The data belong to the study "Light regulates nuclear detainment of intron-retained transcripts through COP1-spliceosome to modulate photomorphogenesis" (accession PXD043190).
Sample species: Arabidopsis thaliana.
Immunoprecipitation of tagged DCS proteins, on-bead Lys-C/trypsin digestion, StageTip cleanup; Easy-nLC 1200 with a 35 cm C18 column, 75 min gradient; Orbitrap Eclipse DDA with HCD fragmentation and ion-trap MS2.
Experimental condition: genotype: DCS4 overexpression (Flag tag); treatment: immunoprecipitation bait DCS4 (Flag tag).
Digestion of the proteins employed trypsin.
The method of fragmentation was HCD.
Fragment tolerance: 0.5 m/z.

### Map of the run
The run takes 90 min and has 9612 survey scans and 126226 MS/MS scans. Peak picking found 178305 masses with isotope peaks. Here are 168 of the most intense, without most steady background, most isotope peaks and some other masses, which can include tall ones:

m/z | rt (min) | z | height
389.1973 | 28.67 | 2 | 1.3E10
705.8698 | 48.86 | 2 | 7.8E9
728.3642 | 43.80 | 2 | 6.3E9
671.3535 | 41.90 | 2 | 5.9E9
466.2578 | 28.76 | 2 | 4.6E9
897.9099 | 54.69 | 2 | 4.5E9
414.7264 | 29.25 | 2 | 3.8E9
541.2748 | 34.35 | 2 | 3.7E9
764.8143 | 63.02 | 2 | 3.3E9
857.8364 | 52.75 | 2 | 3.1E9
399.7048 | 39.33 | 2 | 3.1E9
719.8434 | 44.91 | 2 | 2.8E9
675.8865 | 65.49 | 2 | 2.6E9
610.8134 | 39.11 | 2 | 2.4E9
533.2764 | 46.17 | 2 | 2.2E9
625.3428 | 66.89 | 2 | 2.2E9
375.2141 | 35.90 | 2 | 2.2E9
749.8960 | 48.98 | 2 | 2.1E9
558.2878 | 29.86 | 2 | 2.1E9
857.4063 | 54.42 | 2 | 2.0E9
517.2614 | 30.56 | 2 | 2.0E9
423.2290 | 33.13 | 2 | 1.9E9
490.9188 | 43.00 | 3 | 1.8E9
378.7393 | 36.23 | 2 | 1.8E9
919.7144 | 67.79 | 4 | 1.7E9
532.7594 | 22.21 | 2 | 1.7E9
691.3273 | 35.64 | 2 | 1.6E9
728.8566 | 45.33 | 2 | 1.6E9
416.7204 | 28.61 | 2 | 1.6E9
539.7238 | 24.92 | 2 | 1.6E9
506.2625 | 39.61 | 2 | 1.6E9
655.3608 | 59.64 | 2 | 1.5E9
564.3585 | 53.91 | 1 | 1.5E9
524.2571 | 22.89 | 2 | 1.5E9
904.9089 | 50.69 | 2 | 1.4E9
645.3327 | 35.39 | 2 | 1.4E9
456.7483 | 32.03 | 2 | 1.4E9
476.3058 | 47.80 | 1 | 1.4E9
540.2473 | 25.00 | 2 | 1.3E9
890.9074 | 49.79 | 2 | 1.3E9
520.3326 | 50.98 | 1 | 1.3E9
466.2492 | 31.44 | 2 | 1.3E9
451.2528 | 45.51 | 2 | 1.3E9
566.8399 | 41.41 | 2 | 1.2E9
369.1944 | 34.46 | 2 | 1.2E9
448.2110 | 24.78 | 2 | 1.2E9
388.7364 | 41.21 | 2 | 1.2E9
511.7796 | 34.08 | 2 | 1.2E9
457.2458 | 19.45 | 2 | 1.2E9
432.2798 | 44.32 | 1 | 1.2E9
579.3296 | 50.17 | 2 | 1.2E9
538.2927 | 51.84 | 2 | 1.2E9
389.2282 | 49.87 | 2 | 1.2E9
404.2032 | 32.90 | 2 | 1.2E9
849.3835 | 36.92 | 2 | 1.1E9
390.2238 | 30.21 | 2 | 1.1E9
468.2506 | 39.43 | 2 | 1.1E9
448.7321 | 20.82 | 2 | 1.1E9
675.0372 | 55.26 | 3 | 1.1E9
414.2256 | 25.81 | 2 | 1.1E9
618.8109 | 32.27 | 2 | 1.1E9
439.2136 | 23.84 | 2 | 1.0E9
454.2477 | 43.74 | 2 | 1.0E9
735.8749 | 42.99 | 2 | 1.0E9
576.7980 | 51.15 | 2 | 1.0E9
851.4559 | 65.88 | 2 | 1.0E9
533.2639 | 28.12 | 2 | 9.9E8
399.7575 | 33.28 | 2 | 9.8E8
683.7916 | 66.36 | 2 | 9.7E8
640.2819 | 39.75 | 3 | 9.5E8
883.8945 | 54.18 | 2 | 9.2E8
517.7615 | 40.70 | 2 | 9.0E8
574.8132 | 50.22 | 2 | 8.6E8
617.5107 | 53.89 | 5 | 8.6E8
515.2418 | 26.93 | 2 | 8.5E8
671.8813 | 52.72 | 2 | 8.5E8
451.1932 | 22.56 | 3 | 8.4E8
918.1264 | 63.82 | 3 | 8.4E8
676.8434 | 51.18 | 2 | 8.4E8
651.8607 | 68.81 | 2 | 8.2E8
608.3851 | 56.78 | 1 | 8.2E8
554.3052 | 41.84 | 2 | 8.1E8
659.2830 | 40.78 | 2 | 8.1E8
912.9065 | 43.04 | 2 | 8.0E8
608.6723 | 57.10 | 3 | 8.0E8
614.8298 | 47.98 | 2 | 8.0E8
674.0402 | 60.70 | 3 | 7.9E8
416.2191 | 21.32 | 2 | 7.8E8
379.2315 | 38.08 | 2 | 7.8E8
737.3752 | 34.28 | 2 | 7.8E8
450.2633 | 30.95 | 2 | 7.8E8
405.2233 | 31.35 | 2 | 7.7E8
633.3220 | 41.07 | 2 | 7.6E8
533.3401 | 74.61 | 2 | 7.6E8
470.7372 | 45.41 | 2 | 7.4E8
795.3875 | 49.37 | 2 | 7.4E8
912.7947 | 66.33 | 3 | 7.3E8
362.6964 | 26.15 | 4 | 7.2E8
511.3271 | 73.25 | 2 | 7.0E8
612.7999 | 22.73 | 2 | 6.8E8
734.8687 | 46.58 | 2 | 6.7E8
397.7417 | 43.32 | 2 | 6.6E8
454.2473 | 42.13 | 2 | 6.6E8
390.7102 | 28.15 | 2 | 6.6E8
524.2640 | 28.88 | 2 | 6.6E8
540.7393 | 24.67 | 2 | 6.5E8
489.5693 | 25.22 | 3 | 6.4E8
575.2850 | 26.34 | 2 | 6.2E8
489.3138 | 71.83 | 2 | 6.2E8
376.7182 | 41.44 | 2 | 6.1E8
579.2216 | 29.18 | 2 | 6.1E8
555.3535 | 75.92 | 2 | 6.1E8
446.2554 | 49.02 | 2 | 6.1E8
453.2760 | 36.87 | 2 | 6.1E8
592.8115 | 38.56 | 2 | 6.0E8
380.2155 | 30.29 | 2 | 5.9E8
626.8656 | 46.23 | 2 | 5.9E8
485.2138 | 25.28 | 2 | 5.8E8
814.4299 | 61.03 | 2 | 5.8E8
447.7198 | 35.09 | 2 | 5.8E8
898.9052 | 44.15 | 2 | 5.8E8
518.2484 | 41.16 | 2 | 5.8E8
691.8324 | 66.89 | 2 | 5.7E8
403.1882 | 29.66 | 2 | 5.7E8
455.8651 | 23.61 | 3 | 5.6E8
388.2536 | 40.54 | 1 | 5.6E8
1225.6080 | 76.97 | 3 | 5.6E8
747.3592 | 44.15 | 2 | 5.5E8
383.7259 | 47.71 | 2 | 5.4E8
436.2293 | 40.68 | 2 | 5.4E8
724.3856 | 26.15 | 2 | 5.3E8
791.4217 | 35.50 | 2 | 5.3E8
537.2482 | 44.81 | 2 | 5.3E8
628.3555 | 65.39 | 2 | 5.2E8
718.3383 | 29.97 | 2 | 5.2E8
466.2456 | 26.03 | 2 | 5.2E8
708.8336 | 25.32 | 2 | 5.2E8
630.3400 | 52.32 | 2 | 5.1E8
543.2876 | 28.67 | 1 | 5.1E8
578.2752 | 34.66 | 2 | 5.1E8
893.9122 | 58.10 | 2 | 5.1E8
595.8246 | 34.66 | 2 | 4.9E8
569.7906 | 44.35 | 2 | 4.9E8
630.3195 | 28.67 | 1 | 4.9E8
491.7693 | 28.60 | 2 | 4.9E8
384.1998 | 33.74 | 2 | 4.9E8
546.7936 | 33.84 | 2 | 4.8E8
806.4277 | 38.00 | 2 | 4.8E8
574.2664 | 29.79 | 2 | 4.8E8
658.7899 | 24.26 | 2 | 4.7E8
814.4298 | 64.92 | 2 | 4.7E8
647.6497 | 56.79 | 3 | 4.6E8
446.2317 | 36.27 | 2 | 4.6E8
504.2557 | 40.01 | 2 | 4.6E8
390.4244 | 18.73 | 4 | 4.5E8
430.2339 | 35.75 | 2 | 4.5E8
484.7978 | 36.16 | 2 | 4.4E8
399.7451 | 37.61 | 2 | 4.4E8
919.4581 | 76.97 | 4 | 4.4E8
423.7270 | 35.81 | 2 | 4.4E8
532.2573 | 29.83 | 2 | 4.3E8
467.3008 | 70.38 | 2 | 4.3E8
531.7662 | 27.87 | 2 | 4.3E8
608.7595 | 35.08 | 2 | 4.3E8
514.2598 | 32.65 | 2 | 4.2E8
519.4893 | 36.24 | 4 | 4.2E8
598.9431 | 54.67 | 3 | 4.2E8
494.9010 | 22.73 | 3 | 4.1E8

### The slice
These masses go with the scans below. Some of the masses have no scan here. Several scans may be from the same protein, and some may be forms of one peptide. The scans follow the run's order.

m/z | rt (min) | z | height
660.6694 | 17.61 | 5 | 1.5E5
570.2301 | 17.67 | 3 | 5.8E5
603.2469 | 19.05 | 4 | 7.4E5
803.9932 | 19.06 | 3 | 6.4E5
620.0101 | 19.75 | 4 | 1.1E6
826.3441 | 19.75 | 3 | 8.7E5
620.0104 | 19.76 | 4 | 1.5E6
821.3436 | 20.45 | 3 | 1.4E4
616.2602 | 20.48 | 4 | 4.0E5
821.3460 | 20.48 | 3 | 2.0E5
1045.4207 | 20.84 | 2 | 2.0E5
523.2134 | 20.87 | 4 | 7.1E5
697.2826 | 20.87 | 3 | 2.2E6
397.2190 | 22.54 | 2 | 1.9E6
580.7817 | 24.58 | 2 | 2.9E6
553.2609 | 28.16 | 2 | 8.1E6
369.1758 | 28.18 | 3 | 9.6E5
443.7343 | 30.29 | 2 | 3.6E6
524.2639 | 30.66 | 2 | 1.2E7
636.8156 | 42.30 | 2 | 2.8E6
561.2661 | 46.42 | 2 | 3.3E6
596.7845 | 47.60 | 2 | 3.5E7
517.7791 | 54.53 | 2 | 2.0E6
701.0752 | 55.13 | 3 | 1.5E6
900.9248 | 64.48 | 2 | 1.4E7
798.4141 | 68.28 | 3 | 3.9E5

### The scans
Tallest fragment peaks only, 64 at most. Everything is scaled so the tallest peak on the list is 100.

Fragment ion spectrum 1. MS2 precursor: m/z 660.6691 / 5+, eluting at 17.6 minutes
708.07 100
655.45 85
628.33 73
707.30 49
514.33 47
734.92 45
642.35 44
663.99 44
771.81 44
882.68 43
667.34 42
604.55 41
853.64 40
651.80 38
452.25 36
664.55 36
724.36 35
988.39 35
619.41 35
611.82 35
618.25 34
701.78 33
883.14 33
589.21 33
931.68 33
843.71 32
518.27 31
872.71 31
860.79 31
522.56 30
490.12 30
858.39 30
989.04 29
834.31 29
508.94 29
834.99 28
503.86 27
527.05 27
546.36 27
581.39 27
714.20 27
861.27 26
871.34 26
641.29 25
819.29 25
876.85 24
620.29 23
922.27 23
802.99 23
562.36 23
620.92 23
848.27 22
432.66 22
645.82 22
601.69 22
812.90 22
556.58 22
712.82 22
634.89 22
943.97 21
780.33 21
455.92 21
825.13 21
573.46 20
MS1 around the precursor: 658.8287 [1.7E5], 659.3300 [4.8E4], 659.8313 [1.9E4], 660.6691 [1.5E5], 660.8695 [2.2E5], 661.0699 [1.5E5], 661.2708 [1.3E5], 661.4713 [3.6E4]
Best candidate: HGSTSGQSSSSGQHDSSSGQSSSYGQHESASHH (85%); else something else (15%)
Source protein: Hornerin (HRNR, Q86YZ3, Homo sapiens), a common contaminant
Peak annotations:
527.05 → b6
667.34 → y6
843.71 → y16++
853.64 → y25+++
882.68 → y26+++
943.97 → b20++
988.39 → y19++

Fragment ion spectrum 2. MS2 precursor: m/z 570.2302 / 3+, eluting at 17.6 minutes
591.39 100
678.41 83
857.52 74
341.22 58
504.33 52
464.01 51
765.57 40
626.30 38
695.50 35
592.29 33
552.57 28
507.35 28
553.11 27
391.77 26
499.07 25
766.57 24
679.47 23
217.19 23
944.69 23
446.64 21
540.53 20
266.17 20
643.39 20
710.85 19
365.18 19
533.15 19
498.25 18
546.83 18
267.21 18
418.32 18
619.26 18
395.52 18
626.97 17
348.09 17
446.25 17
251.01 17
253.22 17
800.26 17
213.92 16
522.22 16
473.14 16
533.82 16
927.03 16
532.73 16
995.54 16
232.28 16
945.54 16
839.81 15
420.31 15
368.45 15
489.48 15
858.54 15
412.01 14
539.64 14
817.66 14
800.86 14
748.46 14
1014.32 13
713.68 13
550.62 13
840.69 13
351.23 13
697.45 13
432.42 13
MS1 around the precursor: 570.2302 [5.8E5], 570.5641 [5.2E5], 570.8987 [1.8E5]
Best candidate: SEQHGSSSGSSSSYGQH (99%)
Source protein: Hornerin (HRNR, Q86YZ3, Homo sapiens), a common contaminant
Peak annotations:
217.19 → b2
341.22 → y3
420.31 → b9-H2O++
464.01 → b10-H2O++
499.07 → y10++
504.33 → y4
507.35 → b11-H2O++
591.39 → y5
592.29 → y5 M+1
626.30 → b6
678.41 → y6
679.47 → y6 M+1
713.68 → b15++
765.57 → y7
766.57 → y7 M+1
857.52 → b9
858.54 → b9 M+1

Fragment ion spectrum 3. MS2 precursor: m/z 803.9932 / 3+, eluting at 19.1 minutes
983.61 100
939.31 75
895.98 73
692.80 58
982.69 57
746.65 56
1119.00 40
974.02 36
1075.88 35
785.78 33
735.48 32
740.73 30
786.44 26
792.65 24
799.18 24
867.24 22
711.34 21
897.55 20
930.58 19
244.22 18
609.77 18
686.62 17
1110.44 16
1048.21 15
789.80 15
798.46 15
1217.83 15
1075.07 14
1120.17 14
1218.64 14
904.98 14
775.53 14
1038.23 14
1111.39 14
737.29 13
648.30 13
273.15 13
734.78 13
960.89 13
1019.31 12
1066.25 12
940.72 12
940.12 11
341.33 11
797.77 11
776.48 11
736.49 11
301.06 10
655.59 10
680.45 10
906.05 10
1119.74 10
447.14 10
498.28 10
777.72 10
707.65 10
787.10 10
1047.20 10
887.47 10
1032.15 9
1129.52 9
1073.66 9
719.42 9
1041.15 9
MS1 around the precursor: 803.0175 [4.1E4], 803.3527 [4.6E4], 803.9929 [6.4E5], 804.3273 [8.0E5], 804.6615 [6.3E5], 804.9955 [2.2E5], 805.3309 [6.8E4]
Best candidate: SSSGQSSGYSQHGSGSGHSSGYGQH (90%)
Source protein: Hornerin (HRNR, Q86YZ3, Homo sapiens), a common contaminant
Peak annotations:
301.06 → b4-H2O
341.33 → y3
447.14 → b5
648.30 → y6
655.59 → y20+++
735.48 → y7
736.49 → y7 M+1
785.78 → y16++
867.24 → y17++
939.31 → y19++
982.69 → y20++
1075.07 → y22++

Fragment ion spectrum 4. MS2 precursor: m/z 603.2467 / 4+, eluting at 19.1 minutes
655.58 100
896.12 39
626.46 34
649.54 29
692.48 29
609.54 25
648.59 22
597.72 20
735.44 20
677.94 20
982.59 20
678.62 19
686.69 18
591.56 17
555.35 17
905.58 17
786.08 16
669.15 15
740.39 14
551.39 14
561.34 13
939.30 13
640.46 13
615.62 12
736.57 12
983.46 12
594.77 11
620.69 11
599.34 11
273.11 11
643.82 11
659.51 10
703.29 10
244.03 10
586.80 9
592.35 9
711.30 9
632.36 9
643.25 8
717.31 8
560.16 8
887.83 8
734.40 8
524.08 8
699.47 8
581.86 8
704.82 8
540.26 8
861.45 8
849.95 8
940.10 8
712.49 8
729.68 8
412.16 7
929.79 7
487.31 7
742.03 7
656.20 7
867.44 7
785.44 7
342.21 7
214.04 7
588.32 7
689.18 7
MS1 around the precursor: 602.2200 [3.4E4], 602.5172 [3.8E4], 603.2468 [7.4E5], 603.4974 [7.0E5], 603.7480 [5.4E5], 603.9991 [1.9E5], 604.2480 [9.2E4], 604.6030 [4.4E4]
Same neutral mass as scan 3, at another charge and at about the same time. Recurring here: that scan's y6, y7, y16++, y19++, y20++ and y20+++.
Best candidate: SSSGQSSGYSQHGSGSGHSSGYGQH (99%)
Source protein: Hornerin (HRNR, Q86YZ3, Homo sapiens), a common contaminant
Peak annotations:
487.31 → y4-NH3
561.34 → y5
597.72 → b12++ or y18+++
609.54 → y13++
648.59 → y6
655.58 → y20+++
677.94 → y14++
717.31 → y22+++ or y7-H2O
735.44 → y7
736.57 → y7 M+1
785.44 → y16++
939.30 → y19++
982.59 → y20++

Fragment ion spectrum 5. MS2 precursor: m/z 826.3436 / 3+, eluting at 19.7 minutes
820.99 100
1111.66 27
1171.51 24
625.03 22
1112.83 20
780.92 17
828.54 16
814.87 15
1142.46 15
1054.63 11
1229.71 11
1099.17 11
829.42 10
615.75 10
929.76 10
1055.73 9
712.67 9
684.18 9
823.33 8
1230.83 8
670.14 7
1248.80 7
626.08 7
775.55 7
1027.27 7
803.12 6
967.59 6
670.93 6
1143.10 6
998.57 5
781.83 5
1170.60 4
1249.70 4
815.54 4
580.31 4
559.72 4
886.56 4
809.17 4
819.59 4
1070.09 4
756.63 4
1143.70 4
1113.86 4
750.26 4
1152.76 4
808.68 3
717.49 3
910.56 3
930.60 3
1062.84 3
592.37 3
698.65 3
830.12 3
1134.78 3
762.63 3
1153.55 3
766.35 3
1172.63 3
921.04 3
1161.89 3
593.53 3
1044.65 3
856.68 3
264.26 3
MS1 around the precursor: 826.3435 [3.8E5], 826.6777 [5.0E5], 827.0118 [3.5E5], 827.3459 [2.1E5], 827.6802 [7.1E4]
Best candidate: HGSGSGHSSSYGQHGSGSGWSSSSGR (99%)
Source protein: Hornerin (HRNR, Q86YZ3, Homo sapiens), a common contaminant
Peak annotations:
264.26 → b3-H2O
580.31 → y6
615.75 → b13++
625.03 → y13++
684.18 → b14++
712.67 → b15++
717.49 → y15++
780.92 → y25+++
823.33 → y8
856.68 → b19++
910.56 → y9
929.76 → y19++
967.59 → y10
1044.65 → b11
1054.63 → y11
1055.73 → y11 M+1
1070.09 → y22++
1111.66 → y12
1112.83 → y12 M+1
1142.46 → y24++
1170.60 → y25++
1229.71 → b13
1230.83 → b13 M+1
1248.80 → y13
1249.70 → y13 M+1

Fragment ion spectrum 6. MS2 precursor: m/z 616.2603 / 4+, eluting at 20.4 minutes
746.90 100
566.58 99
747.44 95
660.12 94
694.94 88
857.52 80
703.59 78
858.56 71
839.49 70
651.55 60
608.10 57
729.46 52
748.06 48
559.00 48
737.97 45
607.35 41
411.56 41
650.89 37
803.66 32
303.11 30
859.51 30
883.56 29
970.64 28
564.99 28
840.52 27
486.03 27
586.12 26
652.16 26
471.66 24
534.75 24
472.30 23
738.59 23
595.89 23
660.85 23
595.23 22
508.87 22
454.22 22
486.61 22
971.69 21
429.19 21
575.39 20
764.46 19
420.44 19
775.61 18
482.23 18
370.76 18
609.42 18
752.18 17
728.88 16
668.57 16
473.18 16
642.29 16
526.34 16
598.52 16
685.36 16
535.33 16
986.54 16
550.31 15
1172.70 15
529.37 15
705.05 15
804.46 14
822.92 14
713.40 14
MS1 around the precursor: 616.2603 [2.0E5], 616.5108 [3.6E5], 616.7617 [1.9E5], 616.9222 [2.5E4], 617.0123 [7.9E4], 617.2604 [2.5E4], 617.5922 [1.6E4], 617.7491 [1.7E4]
Best candidate: SEQHGSSSGLSSSYGQHGSGSHQSS (99%)
Source protein: Hornerin (HRNR, Q86YZ3, Homo sapiens), a common contaminant
Peak annotations:
411.56 → y12+++
482.23 → b4
486.03 → b10++
529.37 → b11++
609.42 → b6-NH3
642.29 → y20+++
660.12 → y13++
703.59 → y14++
713.40 → b7
746.90 → y15++
803.66 → y16++
839.49 → b9-H2O
840.52 → b9-H2O M+1
857.52 → b9
883.56 → y9
970.64 → b10
971.69 → b10 M+1

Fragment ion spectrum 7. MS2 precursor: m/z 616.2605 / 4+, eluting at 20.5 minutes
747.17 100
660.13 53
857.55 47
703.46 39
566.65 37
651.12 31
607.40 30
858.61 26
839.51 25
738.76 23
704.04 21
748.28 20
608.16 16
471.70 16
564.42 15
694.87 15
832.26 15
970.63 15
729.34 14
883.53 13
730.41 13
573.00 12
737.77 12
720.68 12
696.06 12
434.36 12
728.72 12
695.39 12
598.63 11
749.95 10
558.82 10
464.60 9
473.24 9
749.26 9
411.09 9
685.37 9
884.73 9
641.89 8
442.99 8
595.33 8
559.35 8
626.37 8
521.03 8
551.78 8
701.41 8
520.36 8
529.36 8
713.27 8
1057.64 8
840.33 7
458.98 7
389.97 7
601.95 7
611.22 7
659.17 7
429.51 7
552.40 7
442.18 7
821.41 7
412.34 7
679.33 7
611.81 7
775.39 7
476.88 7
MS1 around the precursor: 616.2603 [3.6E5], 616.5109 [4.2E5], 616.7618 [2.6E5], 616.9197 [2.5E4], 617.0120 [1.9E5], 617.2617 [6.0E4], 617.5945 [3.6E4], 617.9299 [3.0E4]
Same precursor as scan 6 and at about the same time. Recurring here: that scan's b7, b9, b10, b11++, y9, y13++, y14++ and y15++.
Best candidate: SEQHGSSSGLSSSYGQHGSGSHQSS (99%)
Source protein: Hornerin (HRNR, Q86YZ3, Homo sapiens), a common contaminant
Peak annotations:
429.51 → b9++
529.36 → b11++
573.00 → b12++
626.37 → b6
651.12 → y13-H2O++
660.13 → y13++
695.39 → b7-H2O
703.46 → y14++
713.27 → b7
729.34 → y8-NH3
747.17 → y15++
832.26 → y17++
839.51 → b9-H2O
840.33 → b9-H2O M+1
857.55 → b9
858.61 → b9 M+1
883.53 → y9
970.63 → b10
1057.64 → b11

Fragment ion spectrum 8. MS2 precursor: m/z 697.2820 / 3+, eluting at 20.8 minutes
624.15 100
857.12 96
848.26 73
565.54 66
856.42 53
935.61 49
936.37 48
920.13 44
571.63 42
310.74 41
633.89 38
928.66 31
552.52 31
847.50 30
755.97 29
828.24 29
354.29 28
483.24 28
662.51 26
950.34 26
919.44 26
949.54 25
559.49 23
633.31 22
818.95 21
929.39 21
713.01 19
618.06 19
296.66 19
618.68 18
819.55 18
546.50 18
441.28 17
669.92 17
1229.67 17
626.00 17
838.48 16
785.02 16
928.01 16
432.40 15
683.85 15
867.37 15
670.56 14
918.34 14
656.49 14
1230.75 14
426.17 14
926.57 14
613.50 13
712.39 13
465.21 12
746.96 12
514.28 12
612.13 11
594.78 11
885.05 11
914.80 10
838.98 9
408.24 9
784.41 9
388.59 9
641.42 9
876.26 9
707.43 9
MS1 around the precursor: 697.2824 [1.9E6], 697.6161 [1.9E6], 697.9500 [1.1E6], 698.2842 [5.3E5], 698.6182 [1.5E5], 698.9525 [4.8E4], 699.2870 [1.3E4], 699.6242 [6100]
Against scan 5, this peptide measures about 387.18 Da lighter. The peaks in common include scan 5's b13, b15++ and b19++. Shifted by that mass, divided by the ion's charge: scan 5's y22++ to 876.26 (y18++ here).
Best candidate: HGSGSGHSSSYGQHGSGSGWSS (99%)
Source protein: Hornerin (HRNR, Q86YZ3, Homo sapiens), a common contaminant
Peak annotations:
310.74 → b7++
354.29 → b8++
408.24 → b5-H2O
426.17 → b5
441.28 → b10++
465.21 → b6-H2O
483.24 → b6
552.52 → b18+++
571.63 → b19+++
662.51 → b21+++
707.43 → b8
712.39 → b15++
746.96 → b16-H2O++
755.97 → b16++
784.41 → b17++
818.95 → b18-H2O++
828.24 → b18++
847.50 → b19-H2O++
856.42 → b19++
876.26 → y18++
949.54 → b20++
1229.67 → b13
1230.75 → b13 M+1

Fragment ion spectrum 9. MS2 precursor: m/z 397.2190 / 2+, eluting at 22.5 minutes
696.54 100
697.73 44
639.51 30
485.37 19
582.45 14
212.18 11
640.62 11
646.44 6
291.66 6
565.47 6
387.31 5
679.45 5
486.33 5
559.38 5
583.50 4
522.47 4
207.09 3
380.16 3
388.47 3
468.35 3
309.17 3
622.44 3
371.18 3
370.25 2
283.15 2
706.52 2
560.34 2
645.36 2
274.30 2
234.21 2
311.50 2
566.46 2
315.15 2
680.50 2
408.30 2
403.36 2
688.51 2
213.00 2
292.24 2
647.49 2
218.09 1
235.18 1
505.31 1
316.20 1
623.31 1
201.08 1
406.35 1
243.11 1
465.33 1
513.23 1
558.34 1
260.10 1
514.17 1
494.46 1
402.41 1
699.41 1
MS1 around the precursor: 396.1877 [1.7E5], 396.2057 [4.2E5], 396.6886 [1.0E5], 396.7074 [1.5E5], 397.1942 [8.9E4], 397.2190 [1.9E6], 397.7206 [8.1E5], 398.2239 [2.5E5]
Best candidate: PGGPPNVR (99%)
Source protein: Scarecrow-like protein 5 (SCL5, Q8H125)
Peak annotations:
212.18 → b3
309.17 → b4
370.25 → y3-H2O
468.35 → y4-NH3
485.37 → y4
486.33 → y4 M+1
565.47 → y5-NH3
566.46 → y5-NH3 M+1
582.45 → y5
583.50 → y5 M+1
622.44 → y6-NH3
623.31 → y6-NH3 M+1
639.51 → y6
640.62 → y6 M+1
679.45 → y7-NH3
680.50 → y7-NH3 M+1
696.54 → y7
697.73 → y7 M+1

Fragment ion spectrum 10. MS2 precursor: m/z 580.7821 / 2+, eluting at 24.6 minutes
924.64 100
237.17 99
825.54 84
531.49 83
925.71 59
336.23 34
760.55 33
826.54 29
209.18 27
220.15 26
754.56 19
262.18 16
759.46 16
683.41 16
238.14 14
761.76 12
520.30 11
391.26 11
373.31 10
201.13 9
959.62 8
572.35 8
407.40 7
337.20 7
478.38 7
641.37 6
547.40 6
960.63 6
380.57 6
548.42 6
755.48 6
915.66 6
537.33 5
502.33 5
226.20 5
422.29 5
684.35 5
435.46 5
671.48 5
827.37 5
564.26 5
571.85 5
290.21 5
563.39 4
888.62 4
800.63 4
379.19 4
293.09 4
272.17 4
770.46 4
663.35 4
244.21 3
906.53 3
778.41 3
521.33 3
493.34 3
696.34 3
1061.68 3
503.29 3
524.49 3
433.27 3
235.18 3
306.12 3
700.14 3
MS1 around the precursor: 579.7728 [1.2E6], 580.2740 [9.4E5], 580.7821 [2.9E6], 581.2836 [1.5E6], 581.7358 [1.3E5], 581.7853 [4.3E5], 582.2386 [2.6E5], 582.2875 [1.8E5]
Best candidate: VHVAAYEEDK (99%)
Source protein: Asparagine synthetase [glutamine-hydrolyzing] 2 (ASN2, Q9LV77)
Peak annotations:
209.18 → a2
220.15 → b2-NH3
237.17 → b2
244.21 → y2-H2O
262.18 → y2
336.23 → b3
373.31 → y3-H2O
391.26 → y3
407.40 → b4
478.38 → b5
502.33 → y4-H2O
520.30 → y4
521.33 → y4 M+1
531.49 → y9++
641.37 → b6
683.41 → y5
684.35 → y5 M+1
754.56 → y6
755.48 → y6 M+1
770.46 → b7
825.54 → y7
826.54 → y7 M+1
906.53 → y8-H2O
924.64 → y8
925.71 → y8 M+1
1061.68 → y9

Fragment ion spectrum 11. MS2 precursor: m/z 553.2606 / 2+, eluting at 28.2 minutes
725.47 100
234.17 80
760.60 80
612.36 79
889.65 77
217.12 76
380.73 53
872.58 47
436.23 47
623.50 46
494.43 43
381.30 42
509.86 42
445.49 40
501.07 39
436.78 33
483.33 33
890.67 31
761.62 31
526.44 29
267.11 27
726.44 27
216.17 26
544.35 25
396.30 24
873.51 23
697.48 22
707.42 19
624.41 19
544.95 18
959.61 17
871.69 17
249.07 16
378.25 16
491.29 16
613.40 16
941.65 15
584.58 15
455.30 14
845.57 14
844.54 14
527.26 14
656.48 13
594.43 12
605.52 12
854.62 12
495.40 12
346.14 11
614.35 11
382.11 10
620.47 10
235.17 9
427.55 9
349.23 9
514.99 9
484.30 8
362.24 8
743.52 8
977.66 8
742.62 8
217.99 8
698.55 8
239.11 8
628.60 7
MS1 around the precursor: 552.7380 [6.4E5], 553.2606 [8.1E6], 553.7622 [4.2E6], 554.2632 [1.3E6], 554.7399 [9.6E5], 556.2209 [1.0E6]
Best candidate: SEEHELFSK (99%)
Source protein: Transcription factor Pur-alpha 1 (PURA1, Q9SKZ1)
Peak annotations:
216.17 → y2-H2O
217.12 → b2
234.17 → y2
346.14 → b3
380.73 → y6++
381.30 → y3
382.11 → y3 M+1
445.49 → y7++
483.33 → b4
484.30 → b4 M+1
494.43 → y4
495.40 → y4 M+1
509.86 → y8++
544.35 → precursor-H2O++
594.43 → b5-H2O
605.52 → y5-H2O
612.36 → b5
613.40 → b5 M+1
623.50 → y5
624.41 → y5 M+1
707.42 → b6-H2O
725.47 → b6
726.44 → b6 M+1
742.62 → y6-H2O
743.52 → y6-NH3
760.60 → y6
761.62 → y6 M+1
854.62 → b7-H2O
872.58 → b7
873.51 → b7 M+1
889.65 → y7
890.67 → y7 M+1
941.65 → b8-H2O
959.61 → b8

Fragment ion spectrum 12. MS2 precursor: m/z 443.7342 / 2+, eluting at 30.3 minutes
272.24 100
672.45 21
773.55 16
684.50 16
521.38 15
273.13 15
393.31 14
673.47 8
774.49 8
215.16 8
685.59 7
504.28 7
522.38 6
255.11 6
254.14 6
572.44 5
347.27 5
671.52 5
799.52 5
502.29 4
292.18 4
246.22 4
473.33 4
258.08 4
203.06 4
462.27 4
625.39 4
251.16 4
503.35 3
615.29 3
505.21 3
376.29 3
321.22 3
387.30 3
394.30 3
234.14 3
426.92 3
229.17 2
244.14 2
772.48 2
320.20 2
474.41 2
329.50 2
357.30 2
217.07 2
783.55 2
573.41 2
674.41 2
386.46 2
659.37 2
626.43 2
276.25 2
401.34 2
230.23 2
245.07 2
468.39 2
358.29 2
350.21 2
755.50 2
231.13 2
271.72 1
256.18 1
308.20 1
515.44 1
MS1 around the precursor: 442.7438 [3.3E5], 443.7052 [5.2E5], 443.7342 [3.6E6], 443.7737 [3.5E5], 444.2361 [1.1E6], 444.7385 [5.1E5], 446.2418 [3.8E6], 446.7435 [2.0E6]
Best candidate: ITGIDDPR (75%); else IDKEEPR (20%)
More than one sequence is compatible with the scan.
Source protein: Scarecrow-like protein 5 (SCL5, Q8H125), if the peptide is right
Peak annotations, assuming the first:
215.16 → b2
244.14 → a3
272.24 → y2 or b3
357.30 → a4
387.30 → y3
502.29 → y4
672.45 → y6
673.47 → y6 M+1
684.50 → a7
773.55 → y7
774.49 → y7 M+1

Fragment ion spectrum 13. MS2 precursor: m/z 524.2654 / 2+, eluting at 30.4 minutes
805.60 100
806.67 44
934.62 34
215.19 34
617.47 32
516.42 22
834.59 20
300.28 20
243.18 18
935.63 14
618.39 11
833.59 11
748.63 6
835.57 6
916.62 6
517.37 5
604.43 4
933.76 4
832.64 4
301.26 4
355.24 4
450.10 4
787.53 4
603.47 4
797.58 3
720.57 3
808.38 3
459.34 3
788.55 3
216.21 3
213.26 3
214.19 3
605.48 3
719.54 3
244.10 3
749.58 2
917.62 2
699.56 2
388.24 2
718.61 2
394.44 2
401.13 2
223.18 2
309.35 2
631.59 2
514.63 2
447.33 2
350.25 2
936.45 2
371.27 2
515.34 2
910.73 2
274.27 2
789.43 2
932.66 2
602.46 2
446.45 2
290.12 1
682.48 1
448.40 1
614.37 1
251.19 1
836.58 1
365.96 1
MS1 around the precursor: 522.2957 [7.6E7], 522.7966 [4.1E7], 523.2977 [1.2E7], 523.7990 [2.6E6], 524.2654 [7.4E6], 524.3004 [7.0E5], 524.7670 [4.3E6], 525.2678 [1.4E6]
Best candidate: IEGMTGANVR (99%)
Source protein: Transcription factor Pur-alpha 1 (PURA1, Q9SKZ1)
Peak annotations:
215.19 → a2
243.18 → b2
300.28 → b3
309.35 → y6++
388.24 → y3
459.34 → y4
516.42 → y5
517.37 → y5 M+1
617.47 → y6
618.39 → y6 M+1
748.63 → y7
749.58 → y7 M+1
787.53 → y8-H2O
805.60 → y8
806.67 → y8 M+1
916.62 → y9-H2O
934.62 → y9
935.63 → y9 M+1

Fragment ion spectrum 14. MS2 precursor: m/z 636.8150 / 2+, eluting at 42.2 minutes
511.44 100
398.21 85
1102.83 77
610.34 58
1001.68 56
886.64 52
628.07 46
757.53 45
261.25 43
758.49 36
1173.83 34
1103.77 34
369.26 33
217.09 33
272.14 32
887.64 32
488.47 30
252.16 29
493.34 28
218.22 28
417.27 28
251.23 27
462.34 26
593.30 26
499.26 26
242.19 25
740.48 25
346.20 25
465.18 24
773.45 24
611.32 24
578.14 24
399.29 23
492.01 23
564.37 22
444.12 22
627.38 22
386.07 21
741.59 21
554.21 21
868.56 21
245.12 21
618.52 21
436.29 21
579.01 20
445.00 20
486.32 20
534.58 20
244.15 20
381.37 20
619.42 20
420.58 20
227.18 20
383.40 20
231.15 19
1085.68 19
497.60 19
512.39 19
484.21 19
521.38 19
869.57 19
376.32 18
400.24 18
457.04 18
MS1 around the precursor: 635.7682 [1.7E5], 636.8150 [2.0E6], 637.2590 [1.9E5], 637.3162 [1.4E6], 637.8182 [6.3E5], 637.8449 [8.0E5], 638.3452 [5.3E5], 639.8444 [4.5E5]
Best candidate: VATDEFVLHNQ (99%)
Source protein: Bifunctional purple acid phosphatase 26 (PAP26, Q949Y3)
Peak annotations:
244.15 → y2-NH3 or a3
261.25 → y2
272.14 → b3
369.26 → b4-H2O
381.37 → y3-NH3
398.21 → y3
399.29 → y3 M+1
444.12 → y7++
493.34 → y4-H2O
511.44 → y4
512.39 → y4 M+1
610.34 → y5
611.32 → y5 M+1
628.07 → precursor-H2O++
740.48 → y6-NH3
757.53 → y6
868.56 → y7-H2O
886.64 → y7
887.64 → y7 M+1
1001.68 → y8
1085.68 → y9-NH3
1102.83 → y9
1103.77 → y9 M+1
1173.83 → y10

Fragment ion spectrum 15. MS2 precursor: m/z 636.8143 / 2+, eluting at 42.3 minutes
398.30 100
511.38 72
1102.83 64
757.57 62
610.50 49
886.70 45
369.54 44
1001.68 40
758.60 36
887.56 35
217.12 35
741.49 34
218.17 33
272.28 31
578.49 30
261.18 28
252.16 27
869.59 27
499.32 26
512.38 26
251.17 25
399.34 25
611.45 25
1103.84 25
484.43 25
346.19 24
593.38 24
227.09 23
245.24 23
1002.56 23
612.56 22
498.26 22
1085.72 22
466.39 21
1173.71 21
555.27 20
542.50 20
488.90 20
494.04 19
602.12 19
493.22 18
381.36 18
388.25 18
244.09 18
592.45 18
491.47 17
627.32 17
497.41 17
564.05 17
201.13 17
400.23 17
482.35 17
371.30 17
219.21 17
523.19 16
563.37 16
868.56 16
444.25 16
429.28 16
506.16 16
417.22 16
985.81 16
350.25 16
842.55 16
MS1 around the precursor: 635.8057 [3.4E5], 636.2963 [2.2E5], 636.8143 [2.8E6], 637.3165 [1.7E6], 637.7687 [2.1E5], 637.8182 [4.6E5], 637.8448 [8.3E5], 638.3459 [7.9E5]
The same precursor as scan 14 and at about the same time. The peaks in common include that scan's y3, y4, y5, y6, y7, y8, y9 and y10.
Best candidate: VATDEFVLHNQ (99%)
Source protein: Bifunctional purple acid phosphatase 26 (PAP26, Q949Y3)
Peak annotations:
261.18 → y2
272.28 → b3
398.30 → y3
399.34 → y3 M+1
511.38 → y4
512.38 → y4 M+1
564.05 → b10++
610.50 → y5
611.45 → y5 M+1
757.57 → y6
758.60 → y6 M+1
868.56 → y7-H2O
869.59 → y7-NH3
886.70 → y7
1001.68 → y8
1002.56 → y8 M+1
1102.83 → y9
1103.84 → y9 M+1
1173.71 → y10

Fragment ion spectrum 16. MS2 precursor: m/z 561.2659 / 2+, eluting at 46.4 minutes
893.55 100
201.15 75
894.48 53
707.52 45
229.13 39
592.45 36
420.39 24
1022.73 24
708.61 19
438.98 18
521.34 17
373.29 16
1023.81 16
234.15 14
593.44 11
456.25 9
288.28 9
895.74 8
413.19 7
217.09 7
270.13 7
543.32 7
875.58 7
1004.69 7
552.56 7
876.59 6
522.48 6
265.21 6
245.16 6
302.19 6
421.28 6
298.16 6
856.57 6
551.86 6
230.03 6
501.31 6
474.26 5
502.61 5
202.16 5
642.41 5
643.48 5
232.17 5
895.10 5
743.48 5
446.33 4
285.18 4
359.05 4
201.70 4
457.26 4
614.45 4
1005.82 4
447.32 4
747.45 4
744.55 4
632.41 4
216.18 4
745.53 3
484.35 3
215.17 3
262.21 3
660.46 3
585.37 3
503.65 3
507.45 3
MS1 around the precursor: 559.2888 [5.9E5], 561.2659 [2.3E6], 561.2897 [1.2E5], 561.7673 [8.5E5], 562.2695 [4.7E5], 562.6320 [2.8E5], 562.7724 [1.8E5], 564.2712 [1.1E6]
Best candidate: VEWDATWSK (99%)
Source protein: Asparagine synthetase [glutamine-hydrolyzing] 2 (ASN2, Q9LV77)
Peak annotations:
201.15 → a2
216.18 → y2-H2O
229.13 → b2
234.15 → y2
420.39 → y3
421.28 → y3 M+1
521.34 → y4
522.48 → y4 M+1
592.45 → y5
593.44 → y5 M+1
707.52 → y6
708.61 → y6 M+1
875.58 → y7-H2O
893.55 → y7
894.48 → y7 M+1
1004.69 → y8-H2O
1005.82 → y8-H2O M+1
1022.73 → y8
1023.81 → y8 M+1

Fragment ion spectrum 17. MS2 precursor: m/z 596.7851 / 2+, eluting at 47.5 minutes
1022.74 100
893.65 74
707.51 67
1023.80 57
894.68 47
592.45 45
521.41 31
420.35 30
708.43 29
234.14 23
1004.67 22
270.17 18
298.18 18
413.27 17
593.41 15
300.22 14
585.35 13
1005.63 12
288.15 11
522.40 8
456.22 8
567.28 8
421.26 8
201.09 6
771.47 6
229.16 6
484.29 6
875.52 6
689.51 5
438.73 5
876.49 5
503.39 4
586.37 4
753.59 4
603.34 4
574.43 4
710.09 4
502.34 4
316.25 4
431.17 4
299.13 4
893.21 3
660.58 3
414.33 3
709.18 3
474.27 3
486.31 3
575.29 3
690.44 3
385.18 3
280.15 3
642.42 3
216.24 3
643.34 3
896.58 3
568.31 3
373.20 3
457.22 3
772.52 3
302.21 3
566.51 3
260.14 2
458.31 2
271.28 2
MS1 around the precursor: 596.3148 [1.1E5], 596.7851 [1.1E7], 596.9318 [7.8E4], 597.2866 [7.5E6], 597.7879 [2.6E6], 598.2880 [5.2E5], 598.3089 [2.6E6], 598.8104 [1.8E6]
Relative to scan 16, the neutral mass is about 71.04 Da heavier. The peaks in common include that scan's y2, y3, y4, y5, y6, y7 and y8. Shifted by that mass: that scan's b2 to 300.22 (b3 here).
Best candidate: AVEWDATWSK (99%)
Source protein: Asparagine synthetase [glutamine-hydrolyzing] 2 (ASN2, Q9LV77)
Peak annotations:
216.24 → y2-H2O
234.14 → y2
300.22 → b3
420.35 → y3
421.26 → y3 M+1
486.31 → b4
521.41 → y4
522.40 → y4 M+1
574.43 → y5-H2O
592.45 → y5
593.41 → y5 M+1
689.51 → y6-H2O
707.51 → y6
708.43 → y6 M+1
875.52 → y7-H2O
893.65 → y7
894.68 → y7 M+1
1004.67 → y8-H2O
1005.63 → y8-H2O M+1
1022.74 → y8
1023.80 → y8 M+1

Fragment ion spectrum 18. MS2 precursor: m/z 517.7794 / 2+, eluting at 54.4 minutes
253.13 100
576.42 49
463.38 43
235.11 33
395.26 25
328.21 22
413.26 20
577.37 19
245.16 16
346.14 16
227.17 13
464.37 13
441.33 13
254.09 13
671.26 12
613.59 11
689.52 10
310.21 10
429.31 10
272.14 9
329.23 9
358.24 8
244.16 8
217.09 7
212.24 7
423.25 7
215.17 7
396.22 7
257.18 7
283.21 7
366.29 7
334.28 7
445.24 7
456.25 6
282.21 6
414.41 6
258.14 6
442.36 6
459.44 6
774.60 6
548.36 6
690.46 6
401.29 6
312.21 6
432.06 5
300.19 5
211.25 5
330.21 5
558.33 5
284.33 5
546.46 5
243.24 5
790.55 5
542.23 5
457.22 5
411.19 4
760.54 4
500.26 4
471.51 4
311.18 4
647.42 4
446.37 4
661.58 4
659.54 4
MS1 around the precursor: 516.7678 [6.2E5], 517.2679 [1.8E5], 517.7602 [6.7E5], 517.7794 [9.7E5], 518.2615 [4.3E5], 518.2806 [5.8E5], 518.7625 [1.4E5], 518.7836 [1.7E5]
Best candidate: EDTILPLPH (99%)
Source protein: Acetate/butyrate--CoA ligase AAE7, peroxisomal (AAE7, Q8VZF1)
Peak annotations:
217.09 → a2
227.17 → b2-H2O
235.11 → y2-H2O
245.16 → b2
253.13 → y2
328.21 → b3-H2O
346.14 → b3
366.29 → y3
441.33 → b4-H2O
463.38 → y4
464.37 → y4 M+1
576.42 → y5
577.37 → y5 M+1
689.52 → y6
690.46 → y6 M+1
790.55 → y7

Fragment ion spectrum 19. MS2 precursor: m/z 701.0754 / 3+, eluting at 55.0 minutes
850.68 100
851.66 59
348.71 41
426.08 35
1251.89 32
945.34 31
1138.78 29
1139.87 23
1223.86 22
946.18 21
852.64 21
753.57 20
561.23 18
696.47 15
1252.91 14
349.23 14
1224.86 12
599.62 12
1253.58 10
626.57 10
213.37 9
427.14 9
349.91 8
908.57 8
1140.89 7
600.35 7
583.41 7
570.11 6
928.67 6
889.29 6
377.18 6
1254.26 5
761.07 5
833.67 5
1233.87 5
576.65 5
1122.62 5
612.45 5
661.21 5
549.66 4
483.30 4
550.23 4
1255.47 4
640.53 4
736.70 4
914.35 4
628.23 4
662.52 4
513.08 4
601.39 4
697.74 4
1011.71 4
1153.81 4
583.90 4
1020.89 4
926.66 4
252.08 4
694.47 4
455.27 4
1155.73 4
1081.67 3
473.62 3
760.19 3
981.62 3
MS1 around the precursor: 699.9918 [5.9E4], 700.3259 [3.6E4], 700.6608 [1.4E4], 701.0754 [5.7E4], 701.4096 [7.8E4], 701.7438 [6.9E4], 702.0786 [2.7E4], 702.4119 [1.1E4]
Best candidate: unknown

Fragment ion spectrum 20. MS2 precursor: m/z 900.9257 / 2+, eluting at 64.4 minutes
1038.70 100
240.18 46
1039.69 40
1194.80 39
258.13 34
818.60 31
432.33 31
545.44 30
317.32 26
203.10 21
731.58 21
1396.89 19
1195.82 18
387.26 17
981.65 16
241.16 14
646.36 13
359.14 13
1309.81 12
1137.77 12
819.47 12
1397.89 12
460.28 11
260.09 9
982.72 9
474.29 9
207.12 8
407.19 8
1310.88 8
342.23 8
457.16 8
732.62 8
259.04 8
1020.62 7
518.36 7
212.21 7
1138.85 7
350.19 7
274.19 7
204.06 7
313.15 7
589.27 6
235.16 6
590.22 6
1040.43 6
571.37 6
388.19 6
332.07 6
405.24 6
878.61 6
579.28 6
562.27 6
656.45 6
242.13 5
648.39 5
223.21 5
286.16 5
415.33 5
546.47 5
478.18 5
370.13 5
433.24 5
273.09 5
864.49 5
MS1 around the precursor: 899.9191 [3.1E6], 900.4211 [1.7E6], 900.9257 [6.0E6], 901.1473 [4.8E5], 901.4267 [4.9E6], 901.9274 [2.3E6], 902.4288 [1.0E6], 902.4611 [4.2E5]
Best candidate: EQFSDGVGYSWIDGLK (99%)
Source protein: Asparagine synthetase [glutamine-hydrolyzing] 2 (ASN2, Q9LV77) (or a close relative)
Peak annotations:
240.18 → b2-H2O
258.13 → b2
317.32 → y3
387.26 → b3-H2O
405.24 → b3
415.33 → y4-NH3
432.33 → y4
433.24 → y4 M+1
474.29 → b4-H2O
545.44 → y5
546.47 → y5 M+1
646.36 → b6-H2O
731.58 → y6
732.62 → y6 M+1
818.60 → y7
819.47 → y7 M+1
981.65 → y8
982.72 → y8 M+1
1020.62 → y9-H2O
1038.70 → y9
1039.69 → y9 M+1
1137.77 → y10
1138.85 → y10 M+1
1194.80 → y11
1195.82 → y11 M+1
1309.81 → y12
1310.88 → y12 M+1
1396.89 → y13
1397.89 → y13 M+1

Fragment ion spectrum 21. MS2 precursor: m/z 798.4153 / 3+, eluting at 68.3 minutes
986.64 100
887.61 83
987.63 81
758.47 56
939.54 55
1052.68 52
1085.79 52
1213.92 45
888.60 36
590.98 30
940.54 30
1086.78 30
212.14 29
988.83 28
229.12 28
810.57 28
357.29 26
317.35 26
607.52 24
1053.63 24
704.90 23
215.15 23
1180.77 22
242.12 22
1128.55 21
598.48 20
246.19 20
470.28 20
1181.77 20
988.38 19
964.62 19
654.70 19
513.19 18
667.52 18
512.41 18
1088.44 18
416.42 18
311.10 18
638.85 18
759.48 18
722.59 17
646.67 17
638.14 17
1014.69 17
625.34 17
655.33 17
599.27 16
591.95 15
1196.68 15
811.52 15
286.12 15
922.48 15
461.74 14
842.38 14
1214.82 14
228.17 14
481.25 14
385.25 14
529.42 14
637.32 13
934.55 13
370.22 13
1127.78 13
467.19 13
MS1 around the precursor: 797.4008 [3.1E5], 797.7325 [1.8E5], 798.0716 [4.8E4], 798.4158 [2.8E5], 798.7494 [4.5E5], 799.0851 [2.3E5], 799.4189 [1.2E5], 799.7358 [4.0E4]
Best candidate: SLSHSIGQELQQVVENDLVAAR (99%)
Source protein: Mini-chromosome maintenance complex-binding protein (ETG1, Q501D5)
Peak annotations:
246.19 → y2
317.35 → y3
416.42 → y4
512.41 → b5
529.42 → y5
590.98 → b11++
607.52 → y11++ or b6-H2O
758.47 → y7
759.48 → y7 M+1
810.57 → b8
811.52 → b8 M+1
887.61 → y8
888.60 → y8 M+1
939.54 → b9
940.54 → b9 M+1
986.64 → y9
1052.68 → b10
1085.79 → y10
1086.78 → y10 M+1
1180.77 → b11
1181.77 → b11 M+1
1213.92 → y11
1214.82 → y11 M+1

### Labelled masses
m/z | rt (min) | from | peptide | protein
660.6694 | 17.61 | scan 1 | HGSTSGQSSSSGQHDSSSGQSSSYGQHESASHH | HRNR of Homo sapiens, a contaminant
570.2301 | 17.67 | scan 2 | SEQHGSSSGSSSSYGQH | HRNR of Homo sapiens, a contaminant
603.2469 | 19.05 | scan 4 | SSSGQSSGYSQHGSGSGHSSGYGQH | HRNR of Homo sapiens, a contaminant
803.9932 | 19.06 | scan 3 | SSSGQSSGYSQHGSGSGHSSGYGQH | HRNR of Homo sapiens, a contaminant
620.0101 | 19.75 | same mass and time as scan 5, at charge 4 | HGSGSGHSSSYGQHGSGSGWSSSSGR | HRNR of Homo sapiens, a contaminant
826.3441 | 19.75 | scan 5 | HGSGSGHSSSYGQHGSGSGWSSSSGR | HRNR of Homo sapiens, a contaminant
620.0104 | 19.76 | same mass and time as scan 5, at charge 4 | HGSGSGHSSSYGQHGSGSGWSSSSGR | HRNR of Homo sapiens, a contaminant
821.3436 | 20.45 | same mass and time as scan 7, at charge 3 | SEQHGSSSGLSSSYGQHGSGSHQSS | HRNR of Homo sapiens, a contaminant
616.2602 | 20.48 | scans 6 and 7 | SEQHGSSSGLSSSYGQHGSGSHQSS | HRNR of Homo sapiens, a contaminant
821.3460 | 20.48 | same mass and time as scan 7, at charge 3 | SEQHGSSSGLSSSYGQHGSGSHQSS | HRNR of Homo sapiens, a contaminant
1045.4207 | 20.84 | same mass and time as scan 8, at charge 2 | HGSGSGHSSSYGQHGSGSGWSS | HRNR of Homo sapiens, a contaminant
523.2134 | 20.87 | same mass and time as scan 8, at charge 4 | HGSGSGHSSSYGQHGSGSGWSS | HRNR of Homo sapiens, a contaminant
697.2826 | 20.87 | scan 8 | HGSGSGHSSSYGQHGSGSGWSS | HRNR of Homo sapiens, a contaminant
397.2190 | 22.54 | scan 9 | PGGPPNVR | SCL5
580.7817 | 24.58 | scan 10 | VHVAAYEEDK | ASN2
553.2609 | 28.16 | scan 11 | SEEHELFSK | PURA1
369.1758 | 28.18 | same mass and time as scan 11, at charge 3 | SEEHELFSK | PURA1
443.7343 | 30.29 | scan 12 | ITGIDDPR (uncertain) | SCL5, if the peptide is right
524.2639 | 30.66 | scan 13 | IEGMTGANVR | PURA1
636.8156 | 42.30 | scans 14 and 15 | VATDEFVLHNQ | PAP26
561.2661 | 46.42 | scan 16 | VEWDATWSK | ASN2
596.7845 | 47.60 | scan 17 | AVEWDATWSK | ASN2
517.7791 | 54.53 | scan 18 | EDTILPLPH | AAE7
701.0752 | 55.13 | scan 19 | not assigned | -
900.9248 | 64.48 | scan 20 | EQFSDGVGYSWIDGLK | ASN2 (or a close relative)
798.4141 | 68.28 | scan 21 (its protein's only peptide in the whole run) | SLSHSIGQELQQVVENDLVAAR | ETG1 (rests on one peptide)

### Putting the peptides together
- Scans 1, 2, 3, 4, 5, 6, 7 and 8: 6 peptides of Hornerin (HRNR, Q86YZ3, Homo sapiens), a common contaminant. These scans cover residues 236-260, 739-763, 844-876, 970-986 and 1365-1390 of its 2850 residues.
- Scans 10, 16, 17 and 20: 4 peptides of Asparagine synthetase [glutamine-hydrolyzing] 2 (ASN2, Q9LV77). These scans cover residues 451-466, 528-537 and 549-558 of its 578 residues. 1 of the peptides could also come from a close relative.
- Scans 11 and 13: 2 peptides of Transcription factor Pur-alpha 1 (PURA1, Q9SKZ1). These scans cover residues 89-97 and 280-289 of its 296 residues.